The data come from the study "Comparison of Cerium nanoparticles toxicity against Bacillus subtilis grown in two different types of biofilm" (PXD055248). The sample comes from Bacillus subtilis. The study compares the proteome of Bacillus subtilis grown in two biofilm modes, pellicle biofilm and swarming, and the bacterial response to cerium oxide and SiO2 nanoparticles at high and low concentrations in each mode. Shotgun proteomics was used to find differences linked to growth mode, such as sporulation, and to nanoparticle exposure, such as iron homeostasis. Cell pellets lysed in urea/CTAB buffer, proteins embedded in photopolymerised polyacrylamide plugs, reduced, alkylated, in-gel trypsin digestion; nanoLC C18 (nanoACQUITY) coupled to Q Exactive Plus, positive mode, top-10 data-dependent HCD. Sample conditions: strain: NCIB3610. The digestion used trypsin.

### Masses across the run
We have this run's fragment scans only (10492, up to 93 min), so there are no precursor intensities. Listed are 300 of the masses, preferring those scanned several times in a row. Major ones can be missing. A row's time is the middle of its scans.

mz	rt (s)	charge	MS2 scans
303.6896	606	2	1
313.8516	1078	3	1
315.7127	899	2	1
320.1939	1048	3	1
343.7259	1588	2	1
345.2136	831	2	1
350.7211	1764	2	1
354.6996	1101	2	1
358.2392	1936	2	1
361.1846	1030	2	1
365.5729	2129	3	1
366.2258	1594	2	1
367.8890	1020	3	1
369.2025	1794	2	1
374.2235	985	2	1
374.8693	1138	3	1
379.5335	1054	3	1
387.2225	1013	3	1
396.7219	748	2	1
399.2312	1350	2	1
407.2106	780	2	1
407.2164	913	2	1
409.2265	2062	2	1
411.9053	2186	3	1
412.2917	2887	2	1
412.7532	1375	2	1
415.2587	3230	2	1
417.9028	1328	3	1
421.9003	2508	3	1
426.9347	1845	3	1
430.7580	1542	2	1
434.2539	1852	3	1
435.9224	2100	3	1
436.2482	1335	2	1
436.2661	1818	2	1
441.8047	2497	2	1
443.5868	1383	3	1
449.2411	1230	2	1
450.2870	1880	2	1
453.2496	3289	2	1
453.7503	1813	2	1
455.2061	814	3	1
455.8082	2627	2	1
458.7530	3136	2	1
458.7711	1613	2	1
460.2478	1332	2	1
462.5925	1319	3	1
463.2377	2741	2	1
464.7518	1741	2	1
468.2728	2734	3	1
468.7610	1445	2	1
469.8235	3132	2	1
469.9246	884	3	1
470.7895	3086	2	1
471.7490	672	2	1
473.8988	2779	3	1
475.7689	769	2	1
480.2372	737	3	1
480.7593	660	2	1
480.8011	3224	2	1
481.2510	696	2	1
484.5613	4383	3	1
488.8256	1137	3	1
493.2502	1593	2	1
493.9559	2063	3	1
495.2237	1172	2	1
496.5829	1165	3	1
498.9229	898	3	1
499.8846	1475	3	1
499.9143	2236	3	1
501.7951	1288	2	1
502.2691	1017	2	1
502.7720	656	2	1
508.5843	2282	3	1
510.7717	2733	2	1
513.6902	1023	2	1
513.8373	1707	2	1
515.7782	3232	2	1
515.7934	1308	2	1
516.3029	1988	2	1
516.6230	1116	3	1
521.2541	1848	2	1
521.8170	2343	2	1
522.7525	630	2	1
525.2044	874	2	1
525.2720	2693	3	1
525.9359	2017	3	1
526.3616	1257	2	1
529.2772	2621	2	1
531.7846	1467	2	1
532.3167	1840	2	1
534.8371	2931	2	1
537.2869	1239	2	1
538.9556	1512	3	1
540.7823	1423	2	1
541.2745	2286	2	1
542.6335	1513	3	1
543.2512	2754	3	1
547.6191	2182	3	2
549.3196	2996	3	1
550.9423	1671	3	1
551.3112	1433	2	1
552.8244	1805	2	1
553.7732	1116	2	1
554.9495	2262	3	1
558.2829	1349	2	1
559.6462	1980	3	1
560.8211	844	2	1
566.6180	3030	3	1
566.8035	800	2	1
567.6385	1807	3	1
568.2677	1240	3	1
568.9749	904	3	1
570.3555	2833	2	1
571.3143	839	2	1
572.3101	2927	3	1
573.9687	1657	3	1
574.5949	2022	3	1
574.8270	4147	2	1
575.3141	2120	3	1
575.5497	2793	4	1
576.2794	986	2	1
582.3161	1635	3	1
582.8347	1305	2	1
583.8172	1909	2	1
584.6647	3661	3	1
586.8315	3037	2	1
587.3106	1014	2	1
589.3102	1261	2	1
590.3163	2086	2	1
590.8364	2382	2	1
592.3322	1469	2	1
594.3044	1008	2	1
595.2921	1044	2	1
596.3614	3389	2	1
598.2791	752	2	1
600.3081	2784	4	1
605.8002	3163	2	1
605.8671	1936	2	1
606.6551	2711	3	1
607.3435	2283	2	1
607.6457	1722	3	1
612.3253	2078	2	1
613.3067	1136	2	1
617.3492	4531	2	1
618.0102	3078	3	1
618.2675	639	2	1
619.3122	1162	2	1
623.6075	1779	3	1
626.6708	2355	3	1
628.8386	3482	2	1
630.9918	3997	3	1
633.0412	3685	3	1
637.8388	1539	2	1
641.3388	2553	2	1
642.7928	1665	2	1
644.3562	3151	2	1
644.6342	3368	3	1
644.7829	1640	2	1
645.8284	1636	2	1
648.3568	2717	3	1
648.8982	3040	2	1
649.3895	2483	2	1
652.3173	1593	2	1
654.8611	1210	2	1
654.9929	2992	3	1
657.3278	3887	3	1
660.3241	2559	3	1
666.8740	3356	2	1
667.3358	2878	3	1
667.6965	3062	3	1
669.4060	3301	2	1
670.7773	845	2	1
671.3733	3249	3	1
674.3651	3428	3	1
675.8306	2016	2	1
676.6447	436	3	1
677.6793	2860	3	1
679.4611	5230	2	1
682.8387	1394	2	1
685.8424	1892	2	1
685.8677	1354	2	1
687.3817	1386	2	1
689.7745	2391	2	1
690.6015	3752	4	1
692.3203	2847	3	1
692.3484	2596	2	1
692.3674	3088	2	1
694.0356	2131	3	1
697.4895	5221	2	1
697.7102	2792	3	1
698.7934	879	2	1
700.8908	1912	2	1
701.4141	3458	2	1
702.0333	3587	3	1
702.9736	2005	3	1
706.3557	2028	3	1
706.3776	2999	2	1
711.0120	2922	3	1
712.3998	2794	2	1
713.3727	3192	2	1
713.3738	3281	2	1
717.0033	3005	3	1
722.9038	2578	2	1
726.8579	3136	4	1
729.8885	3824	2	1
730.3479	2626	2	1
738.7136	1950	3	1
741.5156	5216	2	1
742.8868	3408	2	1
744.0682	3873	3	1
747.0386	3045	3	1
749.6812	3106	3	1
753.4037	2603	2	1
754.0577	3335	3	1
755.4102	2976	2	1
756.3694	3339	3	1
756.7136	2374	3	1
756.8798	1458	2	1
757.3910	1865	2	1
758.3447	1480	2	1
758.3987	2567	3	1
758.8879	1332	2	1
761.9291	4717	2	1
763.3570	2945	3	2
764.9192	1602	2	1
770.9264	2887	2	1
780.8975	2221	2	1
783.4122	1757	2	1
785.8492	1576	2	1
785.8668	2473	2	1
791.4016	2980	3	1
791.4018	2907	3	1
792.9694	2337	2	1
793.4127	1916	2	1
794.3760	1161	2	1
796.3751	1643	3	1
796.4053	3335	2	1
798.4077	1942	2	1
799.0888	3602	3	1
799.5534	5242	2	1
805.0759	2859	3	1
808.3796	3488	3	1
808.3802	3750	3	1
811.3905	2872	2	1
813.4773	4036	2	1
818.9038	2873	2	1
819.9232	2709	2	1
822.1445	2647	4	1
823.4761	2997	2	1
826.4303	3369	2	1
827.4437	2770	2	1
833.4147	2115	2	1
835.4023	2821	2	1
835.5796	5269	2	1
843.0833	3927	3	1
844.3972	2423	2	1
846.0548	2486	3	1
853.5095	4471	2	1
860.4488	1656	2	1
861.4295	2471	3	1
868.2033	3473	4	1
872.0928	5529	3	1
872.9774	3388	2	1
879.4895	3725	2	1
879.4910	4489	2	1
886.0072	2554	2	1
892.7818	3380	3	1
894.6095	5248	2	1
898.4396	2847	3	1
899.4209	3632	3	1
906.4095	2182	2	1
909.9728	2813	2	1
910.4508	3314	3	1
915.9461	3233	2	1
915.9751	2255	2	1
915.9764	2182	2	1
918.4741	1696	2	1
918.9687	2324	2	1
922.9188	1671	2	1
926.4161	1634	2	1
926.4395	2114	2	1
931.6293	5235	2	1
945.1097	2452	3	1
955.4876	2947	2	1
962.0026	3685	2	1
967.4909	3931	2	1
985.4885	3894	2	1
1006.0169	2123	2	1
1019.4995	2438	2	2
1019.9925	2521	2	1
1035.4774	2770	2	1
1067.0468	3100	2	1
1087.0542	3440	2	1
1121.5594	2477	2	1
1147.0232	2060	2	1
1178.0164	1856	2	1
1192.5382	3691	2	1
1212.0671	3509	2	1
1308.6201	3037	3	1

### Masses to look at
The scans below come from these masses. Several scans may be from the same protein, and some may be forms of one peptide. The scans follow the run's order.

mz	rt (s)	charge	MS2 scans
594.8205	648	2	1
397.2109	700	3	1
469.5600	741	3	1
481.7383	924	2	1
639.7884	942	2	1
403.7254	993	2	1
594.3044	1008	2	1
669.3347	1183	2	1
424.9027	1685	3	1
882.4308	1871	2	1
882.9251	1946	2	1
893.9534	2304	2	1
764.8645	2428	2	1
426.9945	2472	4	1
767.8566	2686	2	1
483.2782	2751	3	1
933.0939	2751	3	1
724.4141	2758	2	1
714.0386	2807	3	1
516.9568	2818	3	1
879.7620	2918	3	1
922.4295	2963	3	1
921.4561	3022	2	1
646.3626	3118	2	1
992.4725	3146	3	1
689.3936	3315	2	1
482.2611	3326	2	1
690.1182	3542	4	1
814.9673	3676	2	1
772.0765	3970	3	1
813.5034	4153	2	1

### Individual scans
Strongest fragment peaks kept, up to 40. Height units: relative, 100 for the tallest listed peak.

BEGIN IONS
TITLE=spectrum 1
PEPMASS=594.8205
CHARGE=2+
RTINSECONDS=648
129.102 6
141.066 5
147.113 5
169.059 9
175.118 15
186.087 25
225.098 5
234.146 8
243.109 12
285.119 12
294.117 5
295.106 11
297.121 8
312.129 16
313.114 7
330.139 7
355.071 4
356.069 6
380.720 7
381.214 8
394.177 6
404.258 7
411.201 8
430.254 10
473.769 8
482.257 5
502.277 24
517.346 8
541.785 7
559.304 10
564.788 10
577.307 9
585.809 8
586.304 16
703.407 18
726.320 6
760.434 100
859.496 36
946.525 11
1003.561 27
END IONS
Annotation:
- 175.12: y1
- 404.26: y3
- 517.35: y4
- 703.41: y6
- 760.43: y7
- 380.72: y7^2
- 859.50: y8
- 430.25: y8^2
- 946.53: y9
- 473.77: y9^2
- 1003.56: y10
- 502.28: y10^2
- 559.30: y11^2
- 186.09: b2
- 243.11: b3
- 330.14: b4
- 169.06: b2-17
- 225.10: b3-18
- 312.13: b4-18
- 313.11: b4-17
- 411.20: b5-18
- 585.81: precursor-18^2
- 586.30: precursor-17^2
ID: ANGSVGGEITKR
ID confidence: confident, 99%
Not ruled out: n/a
Protein: Small, acid-soluble spore protein B (sspB, P04832) (or a close relative)

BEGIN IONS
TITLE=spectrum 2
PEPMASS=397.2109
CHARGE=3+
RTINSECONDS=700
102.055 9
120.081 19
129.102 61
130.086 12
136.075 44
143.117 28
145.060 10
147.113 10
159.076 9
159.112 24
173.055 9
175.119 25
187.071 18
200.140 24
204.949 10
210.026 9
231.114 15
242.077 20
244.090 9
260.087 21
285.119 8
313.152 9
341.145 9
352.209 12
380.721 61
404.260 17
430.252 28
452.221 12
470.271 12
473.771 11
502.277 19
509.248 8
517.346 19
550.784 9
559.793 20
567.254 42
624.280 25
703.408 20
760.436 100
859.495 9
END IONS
Relative to scan 1, this peptide measures about 0.98 Da heavier. Shared peaks include that scan's y4, y6, y7, y7^2, y8, y8^2, y9^2 and y10^2. Shifted by that mass, divided by the ion's charge: that scan's b2 to 187.07, b3 to 244.09, y11^2 to 559.79.
Annotation:
- 175.12: y1
- 404.26: y3
- 517.35: y4
- 703.41: y6
- 352.21: y6^2
- 760.44: y7
- 380.72: y7^2
- 859.50: y8
- 430.25: y8^2
- 473.77: y9^2
- 502.28: y10^2
- 559.79: y11^2
- 187.07: b2
- 244.09: b3
- 550.78: y11-18^2
- 159.08: a2
- 145.06: int(GS)
- 173.06: int(N(deam)G)
- 242.08: int(N(deam)GS-18)
- 260.09: int(N(deam)GS)
- 102.06: immonium E
ID: AN(deam)GSVGGEITKR
ID confidence: confident, 99%
Not ruled out: n/a
Protein: Small, acid-soluble spore protein B (sspB, P04832) (or a close relative)

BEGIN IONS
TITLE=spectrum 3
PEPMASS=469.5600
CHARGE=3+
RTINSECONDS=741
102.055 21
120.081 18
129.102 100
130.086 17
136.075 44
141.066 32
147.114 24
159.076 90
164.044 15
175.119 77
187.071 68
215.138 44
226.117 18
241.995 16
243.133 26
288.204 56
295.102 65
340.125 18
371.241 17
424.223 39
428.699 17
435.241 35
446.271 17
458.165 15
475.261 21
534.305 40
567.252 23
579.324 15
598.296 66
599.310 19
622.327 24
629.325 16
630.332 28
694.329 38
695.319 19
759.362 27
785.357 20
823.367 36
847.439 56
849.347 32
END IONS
Annotation:
- 147.11: y1
- 475.26: y4
- 622.33: y5
- 847.44: y7
- 424.22: y7^2
- 187.07: b2
- 129.10: y1-18
- 130.09: y1-17
- 159.08: a2
- 120.08: immonium F
ID: DAANSTPQFGDRK
ID confidence: probable, 90%
Not ruled out: n/a
Protein: Delta-aminolevulinic acid dehydratase (hemB, P30950)

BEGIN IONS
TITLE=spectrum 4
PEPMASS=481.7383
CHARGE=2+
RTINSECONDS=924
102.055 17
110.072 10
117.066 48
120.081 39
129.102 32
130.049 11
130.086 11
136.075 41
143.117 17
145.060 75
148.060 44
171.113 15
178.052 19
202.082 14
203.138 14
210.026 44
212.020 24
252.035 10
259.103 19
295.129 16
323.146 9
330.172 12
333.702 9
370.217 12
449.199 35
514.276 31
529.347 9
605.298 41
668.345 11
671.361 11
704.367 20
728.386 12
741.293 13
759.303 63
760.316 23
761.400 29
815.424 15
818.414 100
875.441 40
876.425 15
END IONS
Annotation:
- 704.37: y6
- 761.40: y7
- 818.41: y8
- 875.44: y9
- 145.06: b2
- 202.08: b3
- 259.10: b4
- 129.10: y1-18
- 130.09: y1-17
- 117.07: a2
- 102.06: immonium E
ID: SGGGGEKGWK
ID confidence: probable, 90%
Not ruled out: n/a
Protein: UPF0065 protein YflP (yflP, O34439)

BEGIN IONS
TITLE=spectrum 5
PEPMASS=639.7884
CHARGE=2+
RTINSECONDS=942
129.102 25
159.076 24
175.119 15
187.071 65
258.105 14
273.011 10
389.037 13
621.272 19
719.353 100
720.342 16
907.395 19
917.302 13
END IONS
Annotation:
- 175.12: y1
- 719.35: y6
- 187.07: b2
- 258.11: b3
- 159.08: a2
ID: DAANSTPQFGDR
ID confidence: probable, 90%
Not ruled out: n/a
Protein: Delta-aminolevulinic acid dehydratase (hemB, P30950)

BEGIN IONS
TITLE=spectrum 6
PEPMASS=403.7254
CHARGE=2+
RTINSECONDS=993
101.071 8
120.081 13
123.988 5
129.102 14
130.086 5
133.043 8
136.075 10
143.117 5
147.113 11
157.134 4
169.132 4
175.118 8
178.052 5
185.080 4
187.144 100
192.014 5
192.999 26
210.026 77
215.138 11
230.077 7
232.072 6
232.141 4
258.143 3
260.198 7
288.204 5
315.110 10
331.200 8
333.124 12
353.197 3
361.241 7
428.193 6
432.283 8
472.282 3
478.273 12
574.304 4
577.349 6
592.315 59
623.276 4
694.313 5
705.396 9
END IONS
Annotation:
- 147.11: y1
- 260.20: y2
- 361.24: y3
- 432.28: y4
- 592.32: y5
- 705.40: y6
- 353.20: y6^2
- 215.14: b2
- 129.10: y1-18
- 130.09: y1-17
- 574.30: y5-18
- 428.19: b4-18
- 187.14: a2
- 315.11: int(C(cam)AT-18)
- 333.12: int(C(cam)AT)
- 133.04: immonium C(cam)
ID: TLC(cam)ATLK
ID confidence: confident, 99%
Not ruled out: n/a
Protein: Cyclic-di-AMP phosphodiesterase PgpH (pgpH, P46344)

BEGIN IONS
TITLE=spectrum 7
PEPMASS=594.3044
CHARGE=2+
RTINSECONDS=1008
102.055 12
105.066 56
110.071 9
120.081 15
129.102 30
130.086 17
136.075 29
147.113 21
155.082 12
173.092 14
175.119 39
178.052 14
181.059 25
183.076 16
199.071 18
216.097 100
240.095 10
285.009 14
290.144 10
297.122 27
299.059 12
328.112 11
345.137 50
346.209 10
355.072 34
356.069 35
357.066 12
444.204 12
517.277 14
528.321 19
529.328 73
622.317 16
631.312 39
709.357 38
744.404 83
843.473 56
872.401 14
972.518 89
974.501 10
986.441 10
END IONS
Annotation:
- 175.12: y1
- 290.14: y2
- 517.28: y4
- 631.31: y5
- 744.40: y6
- 843.47: y7
- 972.52: y8
- 216.10: b2
- 345.14: b3
- 444.20: b4
- 199.07: b2-17
- 328.11: b3-17
- 102.06: immonium E
ID: SQEVLNQVDR
ID confidence: confident, 99%
Not ruled out: n/a
Protein: Protein YukE (yukE, C0SP85)

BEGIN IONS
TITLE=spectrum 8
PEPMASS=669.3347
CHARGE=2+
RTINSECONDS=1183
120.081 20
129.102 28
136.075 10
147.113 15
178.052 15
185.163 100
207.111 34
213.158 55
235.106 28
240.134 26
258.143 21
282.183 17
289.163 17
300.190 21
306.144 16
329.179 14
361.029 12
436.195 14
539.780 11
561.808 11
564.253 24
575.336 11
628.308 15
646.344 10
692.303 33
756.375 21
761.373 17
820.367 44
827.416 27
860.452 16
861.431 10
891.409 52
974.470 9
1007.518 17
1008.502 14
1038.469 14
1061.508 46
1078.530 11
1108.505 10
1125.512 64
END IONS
Annotation:
- 289.16: y3
- 436.20: y4
- 564.25: y5
- 692.30: y6
- 820.37: y7
- 891.41: y8
- 1038.47: y9
- 1125.51: y10
- 213.16: b2
- 300.19: b3
- 646.34: b6
- 628.31: y6-64
- 756.38: y7-64
- 974.47: y9-64
- 1061.51: y10-64
- 282.18: b3-18
- 185.16: a2
- 207.11: int(SF-28)
- 235.11: int(SF)
- 306.14: int(SFA)
- 120.08: immonium F
ID: LVSFAQQQM(ox)GGR
ID confidence: confident, 99%
Not ruled out: n/a
Protein: Small, acid-soluble spore protein B (sspB, P04832)

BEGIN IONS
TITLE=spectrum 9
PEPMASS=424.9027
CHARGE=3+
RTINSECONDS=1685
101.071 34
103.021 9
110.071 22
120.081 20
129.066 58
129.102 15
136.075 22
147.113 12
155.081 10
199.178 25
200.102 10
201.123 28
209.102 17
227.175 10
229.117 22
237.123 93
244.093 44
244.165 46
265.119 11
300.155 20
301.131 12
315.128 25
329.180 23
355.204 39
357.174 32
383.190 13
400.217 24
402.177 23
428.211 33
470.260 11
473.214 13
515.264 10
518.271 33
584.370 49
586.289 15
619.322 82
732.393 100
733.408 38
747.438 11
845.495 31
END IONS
Annotation:
- 147.11: y1
- 355.20: y3
- 518.27: y4
- 619.32: y5
- 732.39: y6
- 845.50: y7
- 129.07: b2
- 200.10: b3
- 315.13: b4
- 428.21: b5
- 129.10: y1-18
- 201.12: y2-17
- 101.07: a2
- 400.22: a5
- 199.18: int(LI-28)
- 209.10: int(HA)
- 227.18: int(LI)
- 229.12: int(DL)
- 237.12: int(TY-28)
- 244.09: int(GAD)
- 265.12: int(TY)
- 300.16: int(ADL)
- 301.13: int(YH)
- 357.17: int(GADL)
- 402.18: int(TYH)
- 473.21: int(TYHA)
- 110.07: immonium H
- 136.08: immonium Y
ID: AGADLIITYHAK
ID confidence: confident, 99%
Not ruled out: n/a
Protein: Delta-aminolevulinic acid dehydratase (hemB, P30950)

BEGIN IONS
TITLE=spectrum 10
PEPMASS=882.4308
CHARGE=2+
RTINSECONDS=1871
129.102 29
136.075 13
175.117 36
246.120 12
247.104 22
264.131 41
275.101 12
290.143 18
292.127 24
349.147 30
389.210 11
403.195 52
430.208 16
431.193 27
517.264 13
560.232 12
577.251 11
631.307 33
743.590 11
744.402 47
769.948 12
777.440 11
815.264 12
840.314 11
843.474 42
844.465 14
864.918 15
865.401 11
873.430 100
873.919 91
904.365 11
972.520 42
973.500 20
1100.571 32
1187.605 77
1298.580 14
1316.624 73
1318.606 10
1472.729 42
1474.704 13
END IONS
Relative to scan 7, the neutral mass is about 576.25 Da heavier. The peaks in common include scan 7's y1, y2, y4, y5, y6, y7 and y8.
Annotation:
- 175.12: y1
- 290.14: y2
- 389.21: y3
- 517.26: y4
- 631.31: y5
- 744.40: y6
- 843.47: y7
- 972.52: y8
- 1100.57: y9
- 1187.61: y10
- 1316.62: y11
- 1472.73: y13
- 292.13: b2
- 349.15: b3
- 577.25: b5
- 1474.70: b13
- 275.10: b2-17
- 430.21: b4-18
- 431.19: b4-17
- 560.23: b5-17
- 904.37: b8-17
- 264.13: a2
- 873.43: precursor-18^2
- 873.92: precursor-17^2
- 136.08: immonium Y
ID: QYGVESQEVLNQVDR
ID confidence: confident, 99%
Not ruled out: n/a
Protein: Protein YukE (yukE, C0SP85)

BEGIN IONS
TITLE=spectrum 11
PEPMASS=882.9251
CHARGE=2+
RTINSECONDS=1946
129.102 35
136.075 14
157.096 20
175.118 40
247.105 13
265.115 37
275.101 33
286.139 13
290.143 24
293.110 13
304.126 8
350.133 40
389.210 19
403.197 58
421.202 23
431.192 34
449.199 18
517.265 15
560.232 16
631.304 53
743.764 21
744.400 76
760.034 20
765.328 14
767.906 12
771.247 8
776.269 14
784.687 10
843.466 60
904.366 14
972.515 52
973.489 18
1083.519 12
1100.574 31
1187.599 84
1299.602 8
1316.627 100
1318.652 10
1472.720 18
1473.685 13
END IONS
Against scan 10, the neutral mass is about 0.99 Da heavier. The peaks in common include scan 10's y5, y6, y7, y8, y9, y10, y11 and y13. Shifted by that mass: that scan's b2 to 293.11, b3 to 350.13.
Annotation:
- 175.12: y1
- 290.14: y2
- 389.21: y3
- 517.27: y4
- 631.30: y5
- 744.40: y6
- 843.47: y7
- 972.52: y8
- 1100.57: y9
- 1187.60: y10
- 1316.63: y11
- 1472.72: y13
- 293.11: b2
- 350.13: b3
- 449.20: b4
- 1083.52: y9-17
- 1299.60: y11-17
- 275.10: b2-18
- 431.19: b4-18
- 560.23: b5-18
- 904.37: b8-18
- 265.12: a2
- 421.20: a4
- 129.10: int(GV-28)
- 157.10: int(GV)
- 286.14: int(GVE)
- 136.08: immonium Y
ID: Q(deam)YGVESQEVLNQVDR
ID confidence: confident, 99%
Not ruled out: n/a
Protein: Protein YukE (yukE, C0SP85)

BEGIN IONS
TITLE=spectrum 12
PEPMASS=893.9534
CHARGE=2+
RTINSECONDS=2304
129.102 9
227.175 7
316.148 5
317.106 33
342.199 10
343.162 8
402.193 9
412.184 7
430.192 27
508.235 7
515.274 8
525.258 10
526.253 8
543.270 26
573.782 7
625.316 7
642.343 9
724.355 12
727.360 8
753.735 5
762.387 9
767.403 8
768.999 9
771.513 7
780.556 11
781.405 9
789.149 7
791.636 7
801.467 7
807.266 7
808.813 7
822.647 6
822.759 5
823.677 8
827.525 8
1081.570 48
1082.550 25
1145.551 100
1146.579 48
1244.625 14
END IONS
Annotation:
- 1145.55: y11
- 1244.63: y12
- 317.11: b3
- 430.19: b4
- 543.27: b5
- 642.34: b6
- 129.10: y1-18
- 412.18: b4-18
- 525.26: b5-18
- 526.25: b5-17
- 625.32: b6-17
- 402.19: a4
- 227.18: int(LL)
- 342.20: int(DLL)
ID: SNDLLVPGAAQAIDQM(ox)K
ID confidence: likely, 75%
Not ruled out: SNDLLVP(ox)GAAQAIDQMK [unlikely, 10%]
The fragments leave the site open.
Protein: Small, acid-soluble spore protein B (sspB, P04832)

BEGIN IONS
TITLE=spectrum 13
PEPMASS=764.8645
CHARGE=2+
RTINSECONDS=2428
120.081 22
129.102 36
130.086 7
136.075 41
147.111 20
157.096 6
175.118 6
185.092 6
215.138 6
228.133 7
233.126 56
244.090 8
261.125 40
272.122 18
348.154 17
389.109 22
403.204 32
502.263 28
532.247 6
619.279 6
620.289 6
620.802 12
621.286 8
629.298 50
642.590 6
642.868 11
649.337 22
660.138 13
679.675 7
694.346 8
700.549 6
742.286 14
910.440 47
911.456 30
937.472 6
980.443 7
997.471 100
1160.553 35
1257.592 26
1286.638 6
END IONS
Annotation:
- 175.12: y1
- 403.20: y3
- 502.26: y4
- 649.34: y5
- 910.44: y7
- 997.47: y8
- 1160.55: y9
- 1257.59: y10
- 629.30: y10^2
- 157.10: b2
- 272.12: b3
- 532.25: b5
- 619.28: b6
- 980.44: y8-17
- 620.29: y10-18^2
- 129.10: a2
- 348.15: int(PYS)
- 120.08: immonium F
- 136.08: immonium Y
ID: VGDPYSFNFVNNR
ID confidence: confident, 99%
Not ruled out: n/a
Protein: Uncharacterized protein YycO (yycO, Q45607)

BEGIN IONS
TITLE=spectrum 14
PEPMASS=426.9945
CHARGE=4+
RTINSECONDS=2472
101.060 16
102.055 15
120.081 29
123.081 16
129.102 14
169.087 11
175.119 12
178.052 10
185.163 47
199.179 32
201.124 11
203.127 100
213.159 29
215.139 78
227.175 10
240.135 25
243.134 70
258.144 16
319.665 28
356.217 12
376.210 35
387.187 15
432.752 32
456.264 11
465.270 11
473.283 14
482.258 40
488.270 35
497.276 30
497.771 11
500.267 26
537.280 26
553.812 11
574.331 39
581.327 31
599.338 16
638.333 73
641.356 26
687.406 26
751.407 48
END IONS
Annotation:
- 175.12: y1
- 537.28: y4
- 638.33: y5
- 319.67: y5^2
- 751.41: y6
- 376.21: y6^2
- 432.75: y7^2
- 497.28: y8^2
- 553.81: y9^2
- 258.14: b2
- 387.19: b3
- 500.27: b4
- 599.34: b5
- 473.28: y4-64
- 574.33: y5-64
- 465.27: y8-64^2
- 488.27: y8-18^2
- 240.14: b2-18
- 482.26: b4-18
- 581.33: b5-18
- 102.06: a1
- 185.16: int(IV-28)
- 199.18: int(IL-28)
- 213.16: int(IV)
- 215.14: int(LT)
- 227.18: int(IL)
- 243.13: int(EI)
- 356.22: int(LEI)
ID: EKEIVLEILTSM(ox)KR
ID confidence: confident, 99%
Not ruled out: n/a
Protein: Delta-aminolevulinic acid dehydratase (hemB, P30950)

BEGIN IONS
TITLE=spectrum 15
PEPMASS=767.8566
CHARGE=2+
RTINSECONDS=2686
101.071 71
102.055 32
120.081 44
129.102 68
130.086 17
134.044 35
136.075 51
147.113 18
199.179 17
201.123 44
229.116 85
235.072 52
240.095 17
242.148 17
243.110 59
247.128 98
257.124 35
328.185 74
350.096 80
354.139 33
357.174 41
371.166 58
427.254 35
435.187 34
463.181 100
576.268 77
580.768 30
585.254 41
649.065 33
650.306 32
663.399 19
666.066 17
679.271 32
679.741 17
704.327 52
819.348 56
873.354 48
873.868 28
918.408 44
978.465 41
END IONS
Annotation:
- 134.04: y1
- 247.13: y2
- 235.07: b2
- 350.10: b3
- 463.18: b4
- 576.27: b5
- 704.33: b6
- 819.35: b7
- 918.41: b8
- 229.12: y2-18
- 357.17: y3-18
- 435.19: a4
- 242.15: int(LQ)
- 257.12: int(QQ)
- 371.17: int(NQQ)
- 101.07: immonium Q
ID: M(ox)SDLLQDVNQQLD
ID confidence: confident, 99%
Not ruled out: n/a
Protein: Protein YukE (yukE, C0SP85)

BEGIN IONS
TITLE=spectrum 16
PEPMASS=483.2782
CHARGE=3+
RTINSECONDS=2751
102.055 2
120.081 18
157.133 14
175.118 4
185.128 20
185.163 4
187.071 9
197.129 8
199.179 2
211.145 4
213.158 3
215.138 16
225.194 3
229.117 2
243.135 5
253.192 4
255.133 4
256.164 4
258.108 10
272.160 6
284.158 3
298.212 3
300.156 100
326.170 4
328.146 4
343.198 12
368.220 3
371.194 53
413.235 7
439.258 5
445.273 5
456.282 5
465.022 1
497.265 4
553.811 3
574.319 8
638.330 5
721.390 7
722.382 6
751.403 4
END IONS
Compared with scan 14, this peptide measures about 257.14 Da lighter. The peaks in common include scan 14's y1, y5, y6, y8^2 and y9^2. Shifted by that mass: that scan's b4 to 243.14 (b2 here).
Annotation:
- 175.12: y1
- 638.33: y5
- 751.40: y6
- 497.27: y8^2
- 553.81: y9^2
- 243.14: b2
- 102.06: a1
- 215.14: a2
ID: EIVLEILTSM(ox)KR
ID confidence: probable, 90%
Not ruled out: n/a
Protein: Delta-aminolevulinic acid dehydratase (hemB, P30950)

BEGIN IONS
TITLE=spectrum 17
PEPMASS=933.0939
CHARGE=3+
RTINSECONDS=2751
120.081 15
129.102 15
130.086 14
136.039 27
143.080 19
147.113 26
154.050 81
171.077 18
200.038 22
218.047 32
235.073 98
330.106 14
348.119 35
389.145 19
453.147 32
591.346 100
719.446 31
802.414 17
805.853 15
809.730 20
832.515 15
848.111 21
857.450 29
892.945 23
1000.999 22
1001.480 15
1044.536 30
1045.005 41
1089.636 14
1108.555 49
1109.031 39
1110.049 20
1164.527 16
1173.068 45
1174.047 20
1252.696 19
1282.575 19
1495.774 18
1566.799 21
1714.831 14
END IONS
Annotation:
- 147.11: y1
- 591.35: y5
- 719.45: y6
- 832.52: y7
- 1089.64: y9
- 1252.70: y10
- 1495.77: y12
- 1566.80: y13
- 857.45: y14^2
- 1001.00: y17^2
- 1044.54: y18^2
- 1108.56: y20^2
- 1173.07: y21^2
- 235.07: b2
- 453.15: b3
- 129.10: y1-18
- 130.09: y1-17
- 171.08: b2-64
- 389.15: b3-64
- 330.11: int(W(diox)E-18)
- 348.12: int(W(diox)E)
- 120.08: immonium F
ID: SM(ox)W(diox)EGASSEAFADQYEQLKPSFIK
ID confidence: probable, 90%
Not ruled out: n/a
Protein: Protein YukE (yukE, C0SP85)

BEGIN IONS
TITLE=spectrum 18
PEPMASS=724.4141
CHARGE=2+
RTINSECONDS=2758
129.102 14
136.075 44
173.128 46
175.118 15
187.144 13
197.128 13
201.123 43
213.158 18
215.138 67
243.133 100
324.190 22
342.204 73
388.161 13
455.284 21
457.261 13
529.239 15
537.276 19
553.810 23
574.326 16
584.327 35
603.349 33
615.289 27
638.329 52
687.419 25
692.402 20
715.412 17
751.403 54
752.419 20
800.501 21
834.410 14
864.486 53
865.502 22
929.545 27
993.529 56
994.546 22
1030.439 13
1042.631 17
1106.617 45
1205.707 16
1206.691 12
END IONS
The same neutral mass as scan 16, in a different charge state and at about the same time. Shared peaks include that scan's b2, y1, y5, y6 and y9^2.
Annotation:
- 175.12: y1
- 537.28: y4
- 638.33: y5
- 751.40: y6
- 864.49: y7
- 993.53: y8
- 1106.62: y9
- 553.81: y9^2
- 1205.71: y10
- 603.35: y10^2
- 243.13: b2
- 342.20: b3
- 455.28: b4
- 584.33: b5
- 574.33: y5-64
- 324.19: b3-18
- 215.14: a2
- 715.41: precursor-18^2
- 213.16: int(IV)
- 457.26: int(EILT)
ID: EIVLEILTSM(ox)KR
ID confidence: confident, 99%
Not ruled out: n/a
Protein: Delta-aminolevulinic acid dehydratase (hemB, P30950)

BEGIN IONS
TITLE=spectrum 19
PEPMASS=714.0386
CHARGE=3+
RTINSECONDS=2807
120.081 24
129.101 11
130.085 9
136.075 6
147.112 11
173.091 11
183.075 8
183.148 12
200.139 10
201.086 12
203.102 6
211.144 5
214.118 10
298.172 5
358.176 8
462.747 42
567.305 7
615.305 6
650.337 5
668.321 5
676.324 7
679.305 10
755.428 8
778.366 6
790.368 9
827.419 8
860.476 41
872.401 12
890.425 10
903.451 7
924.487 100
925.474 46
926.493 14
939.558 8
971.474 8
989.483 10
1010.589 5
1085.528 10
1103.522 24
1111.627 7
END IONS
Annotation:
- 147.11: y1
- 567.31: y5
- 827.42: y7
- 924.49: y8
- 462.75: y8^2
- 201.09: b2
- 890.43: b8
- 989.48: b9
- 1103.52: b10
- 129.10: y1-18
- 130.09: y1-17
- 860.48: y8-64
- 183.08: b2-18
- 668.32: b6-18
- 872.40: b8-18
- 971.47: b9-18
- 1085.53: b10-18
- 903.45: b16-18^2
- 173.09: a2
- 183.15: int(IP-28)
- 211.14: int(IP)
- 214.12: int(VN)
- 358.18: int(PIM(ox))
- 679.31: int(PIM(ox)SYA)
- 120.08: immonium F
- 136.08: immonium Y
ID: EALDKEGFVNIPIM(ox)SYAVK
ID confidence: probable, 90%
Not ruled out: n/a
Protein: Delta-aminolevulinic acid dehydratase (hemB, P30950)

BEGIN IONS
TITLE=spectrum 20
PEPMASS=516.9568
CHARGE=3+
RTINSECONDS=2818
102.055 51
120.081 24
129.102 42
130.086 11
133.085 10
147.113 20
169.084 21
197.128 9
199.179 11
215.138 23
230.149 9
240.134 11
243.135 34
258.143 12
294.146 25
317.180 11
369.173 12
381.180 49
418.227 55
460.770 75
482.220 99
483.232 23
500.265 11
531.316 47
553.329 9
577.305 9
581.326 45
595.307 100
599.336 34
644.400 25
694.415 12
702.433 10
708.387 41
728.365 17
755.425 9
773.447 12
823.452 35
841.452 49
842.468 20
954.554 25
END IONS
Against scan 14, this peptide measures about 156.10 Da lighter. Recurring here: scan 14's b2, b4 and b5. Moved by the same mass: that scan's y4 to 381.18 (y3 here), y6 to 595.31 (y5 here).
Annotation:
- 147.11: y1
- 294.15: y2
- 381.18: y3
- 482.22: y4
- 595.31: y5
- 708.39: y6
- 258.14: b2
- 500.27: b4
- 599.34: b5
- 841.45: b7
- 954.55: b8
- 129.10: y1-18
- 130.09: y1-17
- 317.18: y3-64
- 418.23: y4-64
- 577.31: y5-18
- 240.13: b2-18
- 369.17: b3-18
- 483.23: b4-17
- 581.33: b5-18
- 694.42: b6-18
- 823.45: b7-18
- 102.06: a1
- 230.15: a2
- 197.13: int(LT-18)
- 215.14: int(LT)
ID: EKEIVLEILTSM(ox)K
ID confidence: confident, 99%
Not ruled out: n/a
Protein: Delta-aminolevulinic acid dehydratase (hemB, P30950)

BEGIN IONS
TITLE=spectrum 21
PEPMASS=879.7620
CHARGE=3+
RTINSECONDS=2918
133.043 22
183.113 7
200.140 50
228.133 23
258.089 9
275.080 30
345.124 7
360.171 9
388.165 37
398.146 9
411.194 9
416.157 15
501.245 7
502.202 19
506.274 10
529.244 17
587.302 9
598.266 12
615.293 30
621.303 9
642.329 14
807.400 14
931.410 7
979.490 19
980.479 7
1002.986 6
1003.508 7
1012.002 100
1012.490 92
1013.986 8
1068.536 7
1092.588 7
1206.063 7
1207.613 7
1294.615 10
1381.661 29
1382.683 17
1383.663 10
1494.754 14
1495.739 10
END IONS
Annotation: -
ID: unassigned

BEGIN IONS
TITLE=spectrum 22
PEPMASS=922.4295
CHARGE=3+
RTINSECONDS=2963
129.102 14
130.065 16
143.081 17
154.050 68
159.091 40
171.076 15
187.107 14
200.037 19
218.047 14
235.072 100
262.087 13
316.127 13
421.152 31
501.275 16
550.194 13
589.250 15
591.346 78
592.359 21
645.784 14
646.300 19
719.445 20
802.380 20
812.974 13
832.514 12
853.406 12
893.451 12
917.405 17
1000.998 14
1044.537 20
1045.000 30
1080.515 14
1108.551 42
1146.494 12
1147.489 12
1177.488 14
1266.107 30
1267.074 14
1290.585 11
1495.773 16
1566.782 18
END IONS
Relative to scan 17, the neutral mass is about 31.99 Da lighter. Shared peaks include scan 17's b2, y5, y6, y7, y12, y17^2 and y20^2. Moved by the same mass: that scan's b3 to 421.15.
Annotation:
- 591.35: y5
- 719.45: y6
- 832.51: y7
- 1495.77: y12
- 1001.00: y17^2
- 1108.55: y20^2
- 1266.11: y22^2
- 235.07: b2
- 421.15: b3
- 550.19: b4
- 129.10: y1-18
- 171.08: b2-64
- 316.13: int(WE)
- 159.09: immonium W
ID: SM(ox)WEGASSEAFADQYEQLKPSFIK
ID confidence: probable, 90%
Not ruled out: n/a
Protein: Protein YukE (yukE, C0SP85)

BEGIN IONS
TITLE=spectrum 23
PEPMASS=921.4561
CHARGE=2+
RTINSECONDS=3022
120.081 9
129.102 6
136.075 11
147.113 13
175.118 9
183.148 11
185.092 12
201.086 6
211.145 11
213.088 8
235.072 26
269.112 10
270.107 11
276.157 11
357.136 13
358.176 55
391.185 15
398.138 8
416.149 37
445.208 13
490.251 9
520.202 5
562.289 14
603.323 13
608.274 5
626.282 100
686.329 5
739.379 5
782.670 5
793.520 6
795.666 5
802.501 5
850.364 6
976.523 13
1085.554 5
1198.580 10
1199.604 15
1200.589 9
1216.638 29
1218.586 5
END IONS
Annotation:
- 269.11: y2
- 416.15: y3
- 626.28: y5
- 739.38: y6
- 201.09: b2
- 686.33: b6
- 1216.64: b11
- 398.14: y3-18
- 608.27: y5-18
- 1199.60: b11-17
- 183.15: int(IP-28)
- 211.15: int(IP)
- 235.07: int(M(ox)S)
- 358.18: int(PIM(ox))
- 445.21: int(PIM(ox)S)
- 120.08: immonium F
- 136.08: immonium Y
ID: EALDKEGFVNIPIM(ox)SY
ID confidence: possible, 40%
Not ruled out: n/a
Protein: Delta-aminolevulinic acid dehydratase (hemB, P30950), if the peptide is right

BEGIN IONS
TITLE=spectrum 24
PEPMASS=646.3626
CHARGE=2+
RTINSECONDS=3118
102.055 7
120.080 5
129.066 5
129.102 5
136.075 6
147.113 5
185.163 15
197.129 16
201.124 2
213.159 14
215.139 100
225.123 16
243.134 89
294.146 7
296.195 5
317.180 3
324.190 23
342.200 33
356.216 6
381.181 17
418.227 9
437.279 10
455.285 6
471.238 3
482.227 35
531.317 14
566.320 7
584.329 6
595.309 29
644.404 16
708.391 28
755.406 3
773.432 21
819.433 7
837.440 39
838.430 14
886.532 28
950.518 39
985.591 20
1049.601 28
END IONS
Against scan 16, this peptide measures about 156.10 Da lighter. Recurring here: scan 16's b2. Moved by the same mass: scan 16's y5 to 482.23 (y4 here), y6 to 595.31 (y5 here).
Annotation:
- 147.11: y1
- 294.15: y2
- 381.18: y3
- 482.23: y4
- 595.31: y5
- 708.39: y6
- 837.44: y7
- 950.52: y8
- 1049.60: y9
- 243.13: b2
- 342.20: b3
- 455.29: b4
- 584.33: b5
- 129.10: y1-18
- 317.18: y3-64
- 418.23: y4-64
- 531.32: y5-64
- 819.43: y7-18
- 985.59: y9-64
- 225.12: b2-18
- 324.19: b3-18
- 437.28: b4-18
- 566.32: b5-18
- 102.06: a1
- 215.14: a2
- 185.16: int(IV-28)
- 213.16: int(IV)
- 356.22: int(LEI)
ID: EIVLEILTSM(ox)K
ID confidence: confident, 99%
Not ruled out: n/a
Protein: Delta-aminolevulinic acid dehydratase (hemB, P30950)

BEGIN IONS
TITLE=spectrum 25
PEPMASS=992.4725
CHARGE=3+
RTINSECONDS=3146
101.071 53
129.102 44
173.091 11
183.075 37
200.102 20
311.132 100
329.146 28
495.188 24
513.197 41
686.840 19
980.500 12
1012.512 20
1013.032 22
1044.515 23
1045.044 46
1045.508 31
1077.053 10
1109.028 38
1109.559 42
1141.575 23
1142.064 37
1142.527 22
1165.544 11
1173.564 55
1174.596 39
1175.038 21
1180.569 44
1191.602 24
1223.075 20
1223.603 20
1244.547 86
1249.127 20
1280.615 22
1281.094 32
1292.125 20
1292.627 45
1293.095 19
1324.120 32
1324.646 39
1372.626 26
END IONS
Annotation:
- 1244.55: y10
- 686.84: y11^2
- 980.50: y16^2
- 1044.52: y18^2
- 1173.56: y20^2
- 1280.62: y22^2
- 1324.12: y23^2
- 329.15: b3
- 1180.57: y10-64
- 1292.13: y23-64^2
- 183.08: b2-18
- 311.13: b3-18
- 513.20: b5-18
- 173.09: a2
- 101.07: immonium Q
- 1292.63: y23-64^2 M+1
ID: EAQSDVEEGADFLIVKPSLSYM(ox)DIM(ox)R
ID confidence: probable, 90%
Not ruled out: n/a
Protein: Delta-aminolevulinic acid dehydratase (hemB, P30950)

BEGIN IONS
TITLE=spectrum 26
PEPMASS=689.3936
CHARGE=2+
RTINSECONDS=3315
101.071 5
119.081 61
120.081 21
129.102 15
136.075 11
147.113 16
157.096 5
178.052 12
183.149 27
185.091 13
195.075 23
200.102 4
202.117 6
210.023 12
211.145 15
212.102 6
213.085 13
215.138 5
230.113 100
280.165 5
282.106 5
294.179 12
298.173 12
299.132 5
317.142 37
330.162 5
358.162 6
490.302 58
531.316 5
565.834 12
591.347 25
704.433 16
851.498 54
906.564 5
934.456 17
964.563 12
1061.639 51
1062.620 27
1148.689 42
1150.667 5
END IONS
Annotation:
- 147.11: y1
- 294.18: y2
- 490.30: y4
- 591.35: y5
- 704.43: y6
- 851.50: y7
- 1061.64: y9
- 531.32: y9^2
- 1148.69: y10
- 230.11: b2
- 317.14: b3
- 129.10: y1-18
- 565.83: y10-18^2
- 212.10: b2-18
- 213.09: b2-17
- 299.13: b3-18
- 202.12: a2
- 157.10: int(SP-28)
- 183.15: int(PI-28)
- 185.09: int(SP)
- 211.15: int(PI)
- 215.14: int(LT)
- 101.07: immonium Q
- 120.08: immonium F
ID: TQSPIFLTPVFK
ID confidence: confident, 99%
Not ruled out: n/a
Protein: Putative mannose-6-phosphate isomerase YvyI (yvyI, P39841)

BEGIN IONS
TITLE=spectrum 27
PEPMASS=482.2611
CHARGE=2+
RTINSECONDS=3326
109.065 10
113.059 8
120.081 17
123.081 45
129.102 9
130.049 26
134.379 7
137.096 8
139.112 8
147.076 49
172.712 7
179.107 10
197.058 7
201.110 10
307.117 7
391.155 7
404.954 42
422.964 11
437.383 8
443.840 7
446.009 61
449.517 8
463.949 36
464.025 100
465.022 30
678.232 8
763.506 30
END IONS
Annotation: -
ID: no reliable match

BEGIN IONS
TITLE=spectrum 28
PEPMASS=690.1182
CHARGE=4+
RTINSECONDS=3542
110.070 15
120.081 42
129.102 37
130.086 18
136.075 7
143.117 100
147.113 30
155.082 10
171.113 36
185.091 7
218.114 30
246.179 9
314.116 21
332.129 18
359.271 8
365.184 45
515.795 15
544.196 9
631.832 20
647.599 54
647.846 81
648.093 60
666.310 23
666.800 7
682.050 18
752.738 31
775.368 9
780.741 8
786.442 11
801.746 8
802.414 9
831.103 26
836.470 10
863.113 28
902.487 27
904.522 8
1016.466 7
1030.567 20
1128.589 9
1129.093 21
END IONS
Annotation:
- 147.11: y1
- 246.18: y2
- 359.27: y3
- 902.49: y8
- 1030.57: y9
- 515.80: y9^2
- 786.44: y14^2
- 904.52: y16^2
- 682.05: y18^3
- 752.74: y20^3
- 801.75: y21^3
- 863.11: y23^3
- 171.11: b2
- 129.10: y1-18
- 130.09: y1-17
- 143.12: a2
- 185.09: int(PS)
- 314.12: int(PSM(ox)-18)
- 332.13: int(PSM(ox))
- 110.07: immonium H
ID: AVPSM(ox)PDVHHVSLDLLKDEVAELVK
ID confidence: probable, 90%
Not ruled out: n/a
Protein: Delta-aminolevulinic acid dehydratase (hemB, P30950)

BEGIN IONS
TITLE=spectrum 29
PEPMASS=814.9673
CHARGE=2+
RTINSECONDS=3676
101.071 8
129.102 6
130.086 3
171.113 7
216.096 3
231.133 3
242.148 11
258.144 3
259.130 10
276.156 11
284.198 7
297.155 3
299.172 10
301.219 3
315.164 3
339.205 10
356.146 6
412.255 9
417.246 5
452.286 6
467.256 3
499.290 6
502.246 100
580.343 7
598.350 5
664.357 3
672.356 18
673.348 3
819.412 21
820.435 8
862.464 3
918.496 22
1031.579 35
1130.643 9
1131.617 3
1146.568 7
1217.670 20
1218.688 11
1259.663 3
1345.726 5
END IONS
Annotation:
- 276.16: y2
- 502.25: y4
- 672.36: y6
- 819.41: y7
- 918.50: y8
- 1031.58: y9
- 1130.64: y10
- 1217.67: y11
- 1345.73: y12
- 171.11: b2
- 284.20: b3
- 412.26: b4
- 499.29: b5
- 598.35: b6
- 129.10: y1-18
- 130.09: y1-17
- 258.14: y2-18
- 259.13: y2-17
- 664.36: y12-18^2
- 580.34: b6-18
- 216.10: int(QS)
- 242.15: int(IQ)
- 297.16: int(QSV-18)
- 299.17: int(GIQ)
- 315.16: int(QSV)
- 356.15: int(PEE)
- 417.25: int(IVFG)
- 101.07: immonium Q
ID: LGIQSVIVFGIPEEK
ID confidence: confident, 99%
Not ruled out: n/a
Protein: Delta-aminolevulinic acid dehydratase (hemB, P30950)

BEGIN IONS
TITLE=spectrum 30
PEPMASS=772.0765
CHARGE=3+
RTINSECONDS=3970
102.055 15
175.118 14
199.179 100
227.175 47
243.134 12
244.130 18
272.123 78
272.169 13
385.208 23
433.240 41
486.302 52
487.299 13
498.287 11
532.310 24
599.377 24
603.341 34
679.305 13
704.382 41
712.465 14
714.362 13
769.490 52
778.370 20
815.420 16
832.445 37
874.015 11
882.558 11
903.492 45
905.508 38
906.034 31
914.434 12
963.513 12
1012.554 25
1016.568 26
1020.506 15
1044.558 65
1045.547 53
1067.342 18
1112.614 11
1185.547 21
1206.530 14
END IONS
Annotation:
- 433.24: y4
- 532.31: y5
- 603.34: y6
- 704.38: y7
- 832.45: y8
- 903.49: y9
- 1016.57: y10
- 272.12: b3
- 385.21: b4
- 498.29: b5
- 1185.55: b11
- 815.42: y8-17
- 1112.61: y11-17
- 244.13: a3
- 102.06: immonium E
ID: DGVILNDESLELLAQTAVSQAK
ID confidence: confident, 99%
Not ruled out: n/a
Protein: Delta-aminolevulinic acid dehydratase (hemB, P30950)

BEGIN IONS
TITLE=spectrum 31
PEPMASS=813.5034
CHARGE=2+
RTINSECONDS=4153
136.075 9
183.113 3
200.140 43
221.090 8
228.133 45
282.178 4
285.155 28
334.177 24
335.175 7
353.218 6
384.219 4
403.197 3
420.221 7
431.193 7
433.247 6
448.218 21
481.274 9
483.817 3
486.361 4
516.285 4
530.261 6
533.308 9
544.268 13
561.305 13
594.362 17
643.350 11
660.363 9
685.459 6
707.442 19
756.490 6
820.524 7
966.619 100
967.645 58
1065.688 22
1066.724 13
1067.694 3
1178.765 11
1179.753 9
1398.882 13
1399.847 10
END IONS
Annotation:
- 486.36: y4
- 685.46: y7
- 756.49: y8
- 966.62: y10
- 483.82: y10^2
- 1065.69: y11
- 1178.77: y12
- 1398.88: y14
- 228.13: b2
- 285.16: b3
- 448.22: b4
- 561.31: b5
- 660.36: b6
- 431.19: b4-17
- 544.27: b5-17
- 643.35: b6-17
- 200.14: a2
- 420.22: a4
- 533.31: a5
- 221.09: int(GY)
- 282.18: int(PIA)
- 353.22: int(PIAA)
- 481.27: int(PIAAGA)
- 136.08: immonium Y
ID: NIGYLVPIAAGAILIK
ID confidence: confident, 99%
Not ruled out: n/a
Protein: Cyclic-di-AMP phosphodiesterase PgpH (pgpH, P46344)

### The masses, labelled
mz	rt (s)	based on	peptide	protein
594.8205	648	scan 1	ANGSVGGEITKR	sspB (or a close relative)
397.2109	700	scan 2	AN(deam)GSVGGEITKR	sspB (or a close relative)
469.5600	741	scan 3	DAANSTPQFGDRK	hemB
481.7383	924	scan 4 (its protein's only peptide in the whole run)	SGGGGEKGWK	yflP (rests on one peptide)
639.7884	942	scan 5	DAANSTPQFGDR	hemB
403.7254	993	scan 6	TLC(cam)ATLK	pgpH
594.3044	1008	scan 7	SQEVLNQVDR	yukE
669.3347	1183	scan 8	LVSFAQQQM(ox)GGR	sspB
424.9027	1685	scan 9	AGADLIITYHAK	hemB
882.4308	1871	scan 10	QYGVESQEVLNQVDR	yukE
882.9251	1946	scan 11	Q(deam)YGVESQEVLNQVDR	yukE
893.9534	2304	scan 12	SNDLLVPGAAQAIDQM(ox)K (site uncertain)	sspB
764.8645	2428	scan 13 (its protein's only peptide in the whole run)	VGDPYSFNFVNNR	yycO (rests on one peptide)
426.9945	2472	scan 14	EKEIVLEILTSM(ox)KR	hemB
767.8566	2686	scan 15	M(ox)SDLLQDVNQQLD	yukE
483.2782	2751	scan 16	EIVLEILTSM(ox)KR	hemB
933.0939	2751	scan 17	SM(ox)W(diox)EGASSEAFADQYEQLKPSFIK	yukE
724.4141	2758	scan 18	EIVLEILTSM(ox)KR	hemB
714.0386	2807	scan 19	EALDKEGFVNIPIM(ox)SYAVK	hemB
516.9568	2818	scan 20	EKEIVLEILTSM(ox)K	hemB
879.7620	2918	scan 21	unknown	-
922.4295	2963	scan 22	SM(ox)WEGASSEAFADQYEQLKPSFIK	yukE
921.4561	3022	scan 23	EALDKEGFVNIPIM(ox)SY (only a guess)	hemB, if the peptide is right
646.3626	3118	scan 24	EIVLEILTSM(ox)K	hemB
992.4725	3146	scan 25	EAQSDVEEGADFLIVKPSLSYM(ox)DIM(ox)R	hemB
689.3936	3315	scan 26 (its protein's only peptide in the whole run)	TQSPIFLTPVFK	yvyI (rests on one peptide)
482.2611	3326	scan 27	unknown	-
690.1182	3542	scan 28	AVPSM(ox)PDVHHVSLDLLKDEVAELVK	hemB
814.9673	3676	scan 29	LGIQSVIVFGIPEEK	hemB
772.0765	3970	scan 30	DGVILNDESLELLAQTAVSQAK	hemB
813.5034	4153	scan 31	NIGYLVPIAAGAILIK	pgpH

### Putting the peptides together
- Scans 1, 2, 8 and 12: 3 peptides of Small, acid-soluble spore protein B (sspB, P04832). These scans cover residues 7-23 and 42-65 of its 67 residues. 1 of the peptides could also come from a close relative.
- Scans 3, 5, 9, 14, 16, 18, 19, 20, 24, 25, 28, 29 and 30: 12 peptides of Delta-aminolevulinic acid dehydratase (hemB, P30950). These scans cover residues 46-85, 135-156, 177-195, 206-218, 233-258 and 291-316 of its 324 residues. Scan 23 may belong here too.
- Scans 6 and 31: 2 peptides of Cyclic-di-AMP phosphodiesterase PgpH (pgpH, P46344). These scans cover residues 338-353 and 688-694 of its 711 residues.
- Scans 7, 10, 11, 15, 17 and 22: 4 peptides of Protein YukE (yukE, C0SP85). These scans cover residues 18-32 and 42-78 of its 97 residues.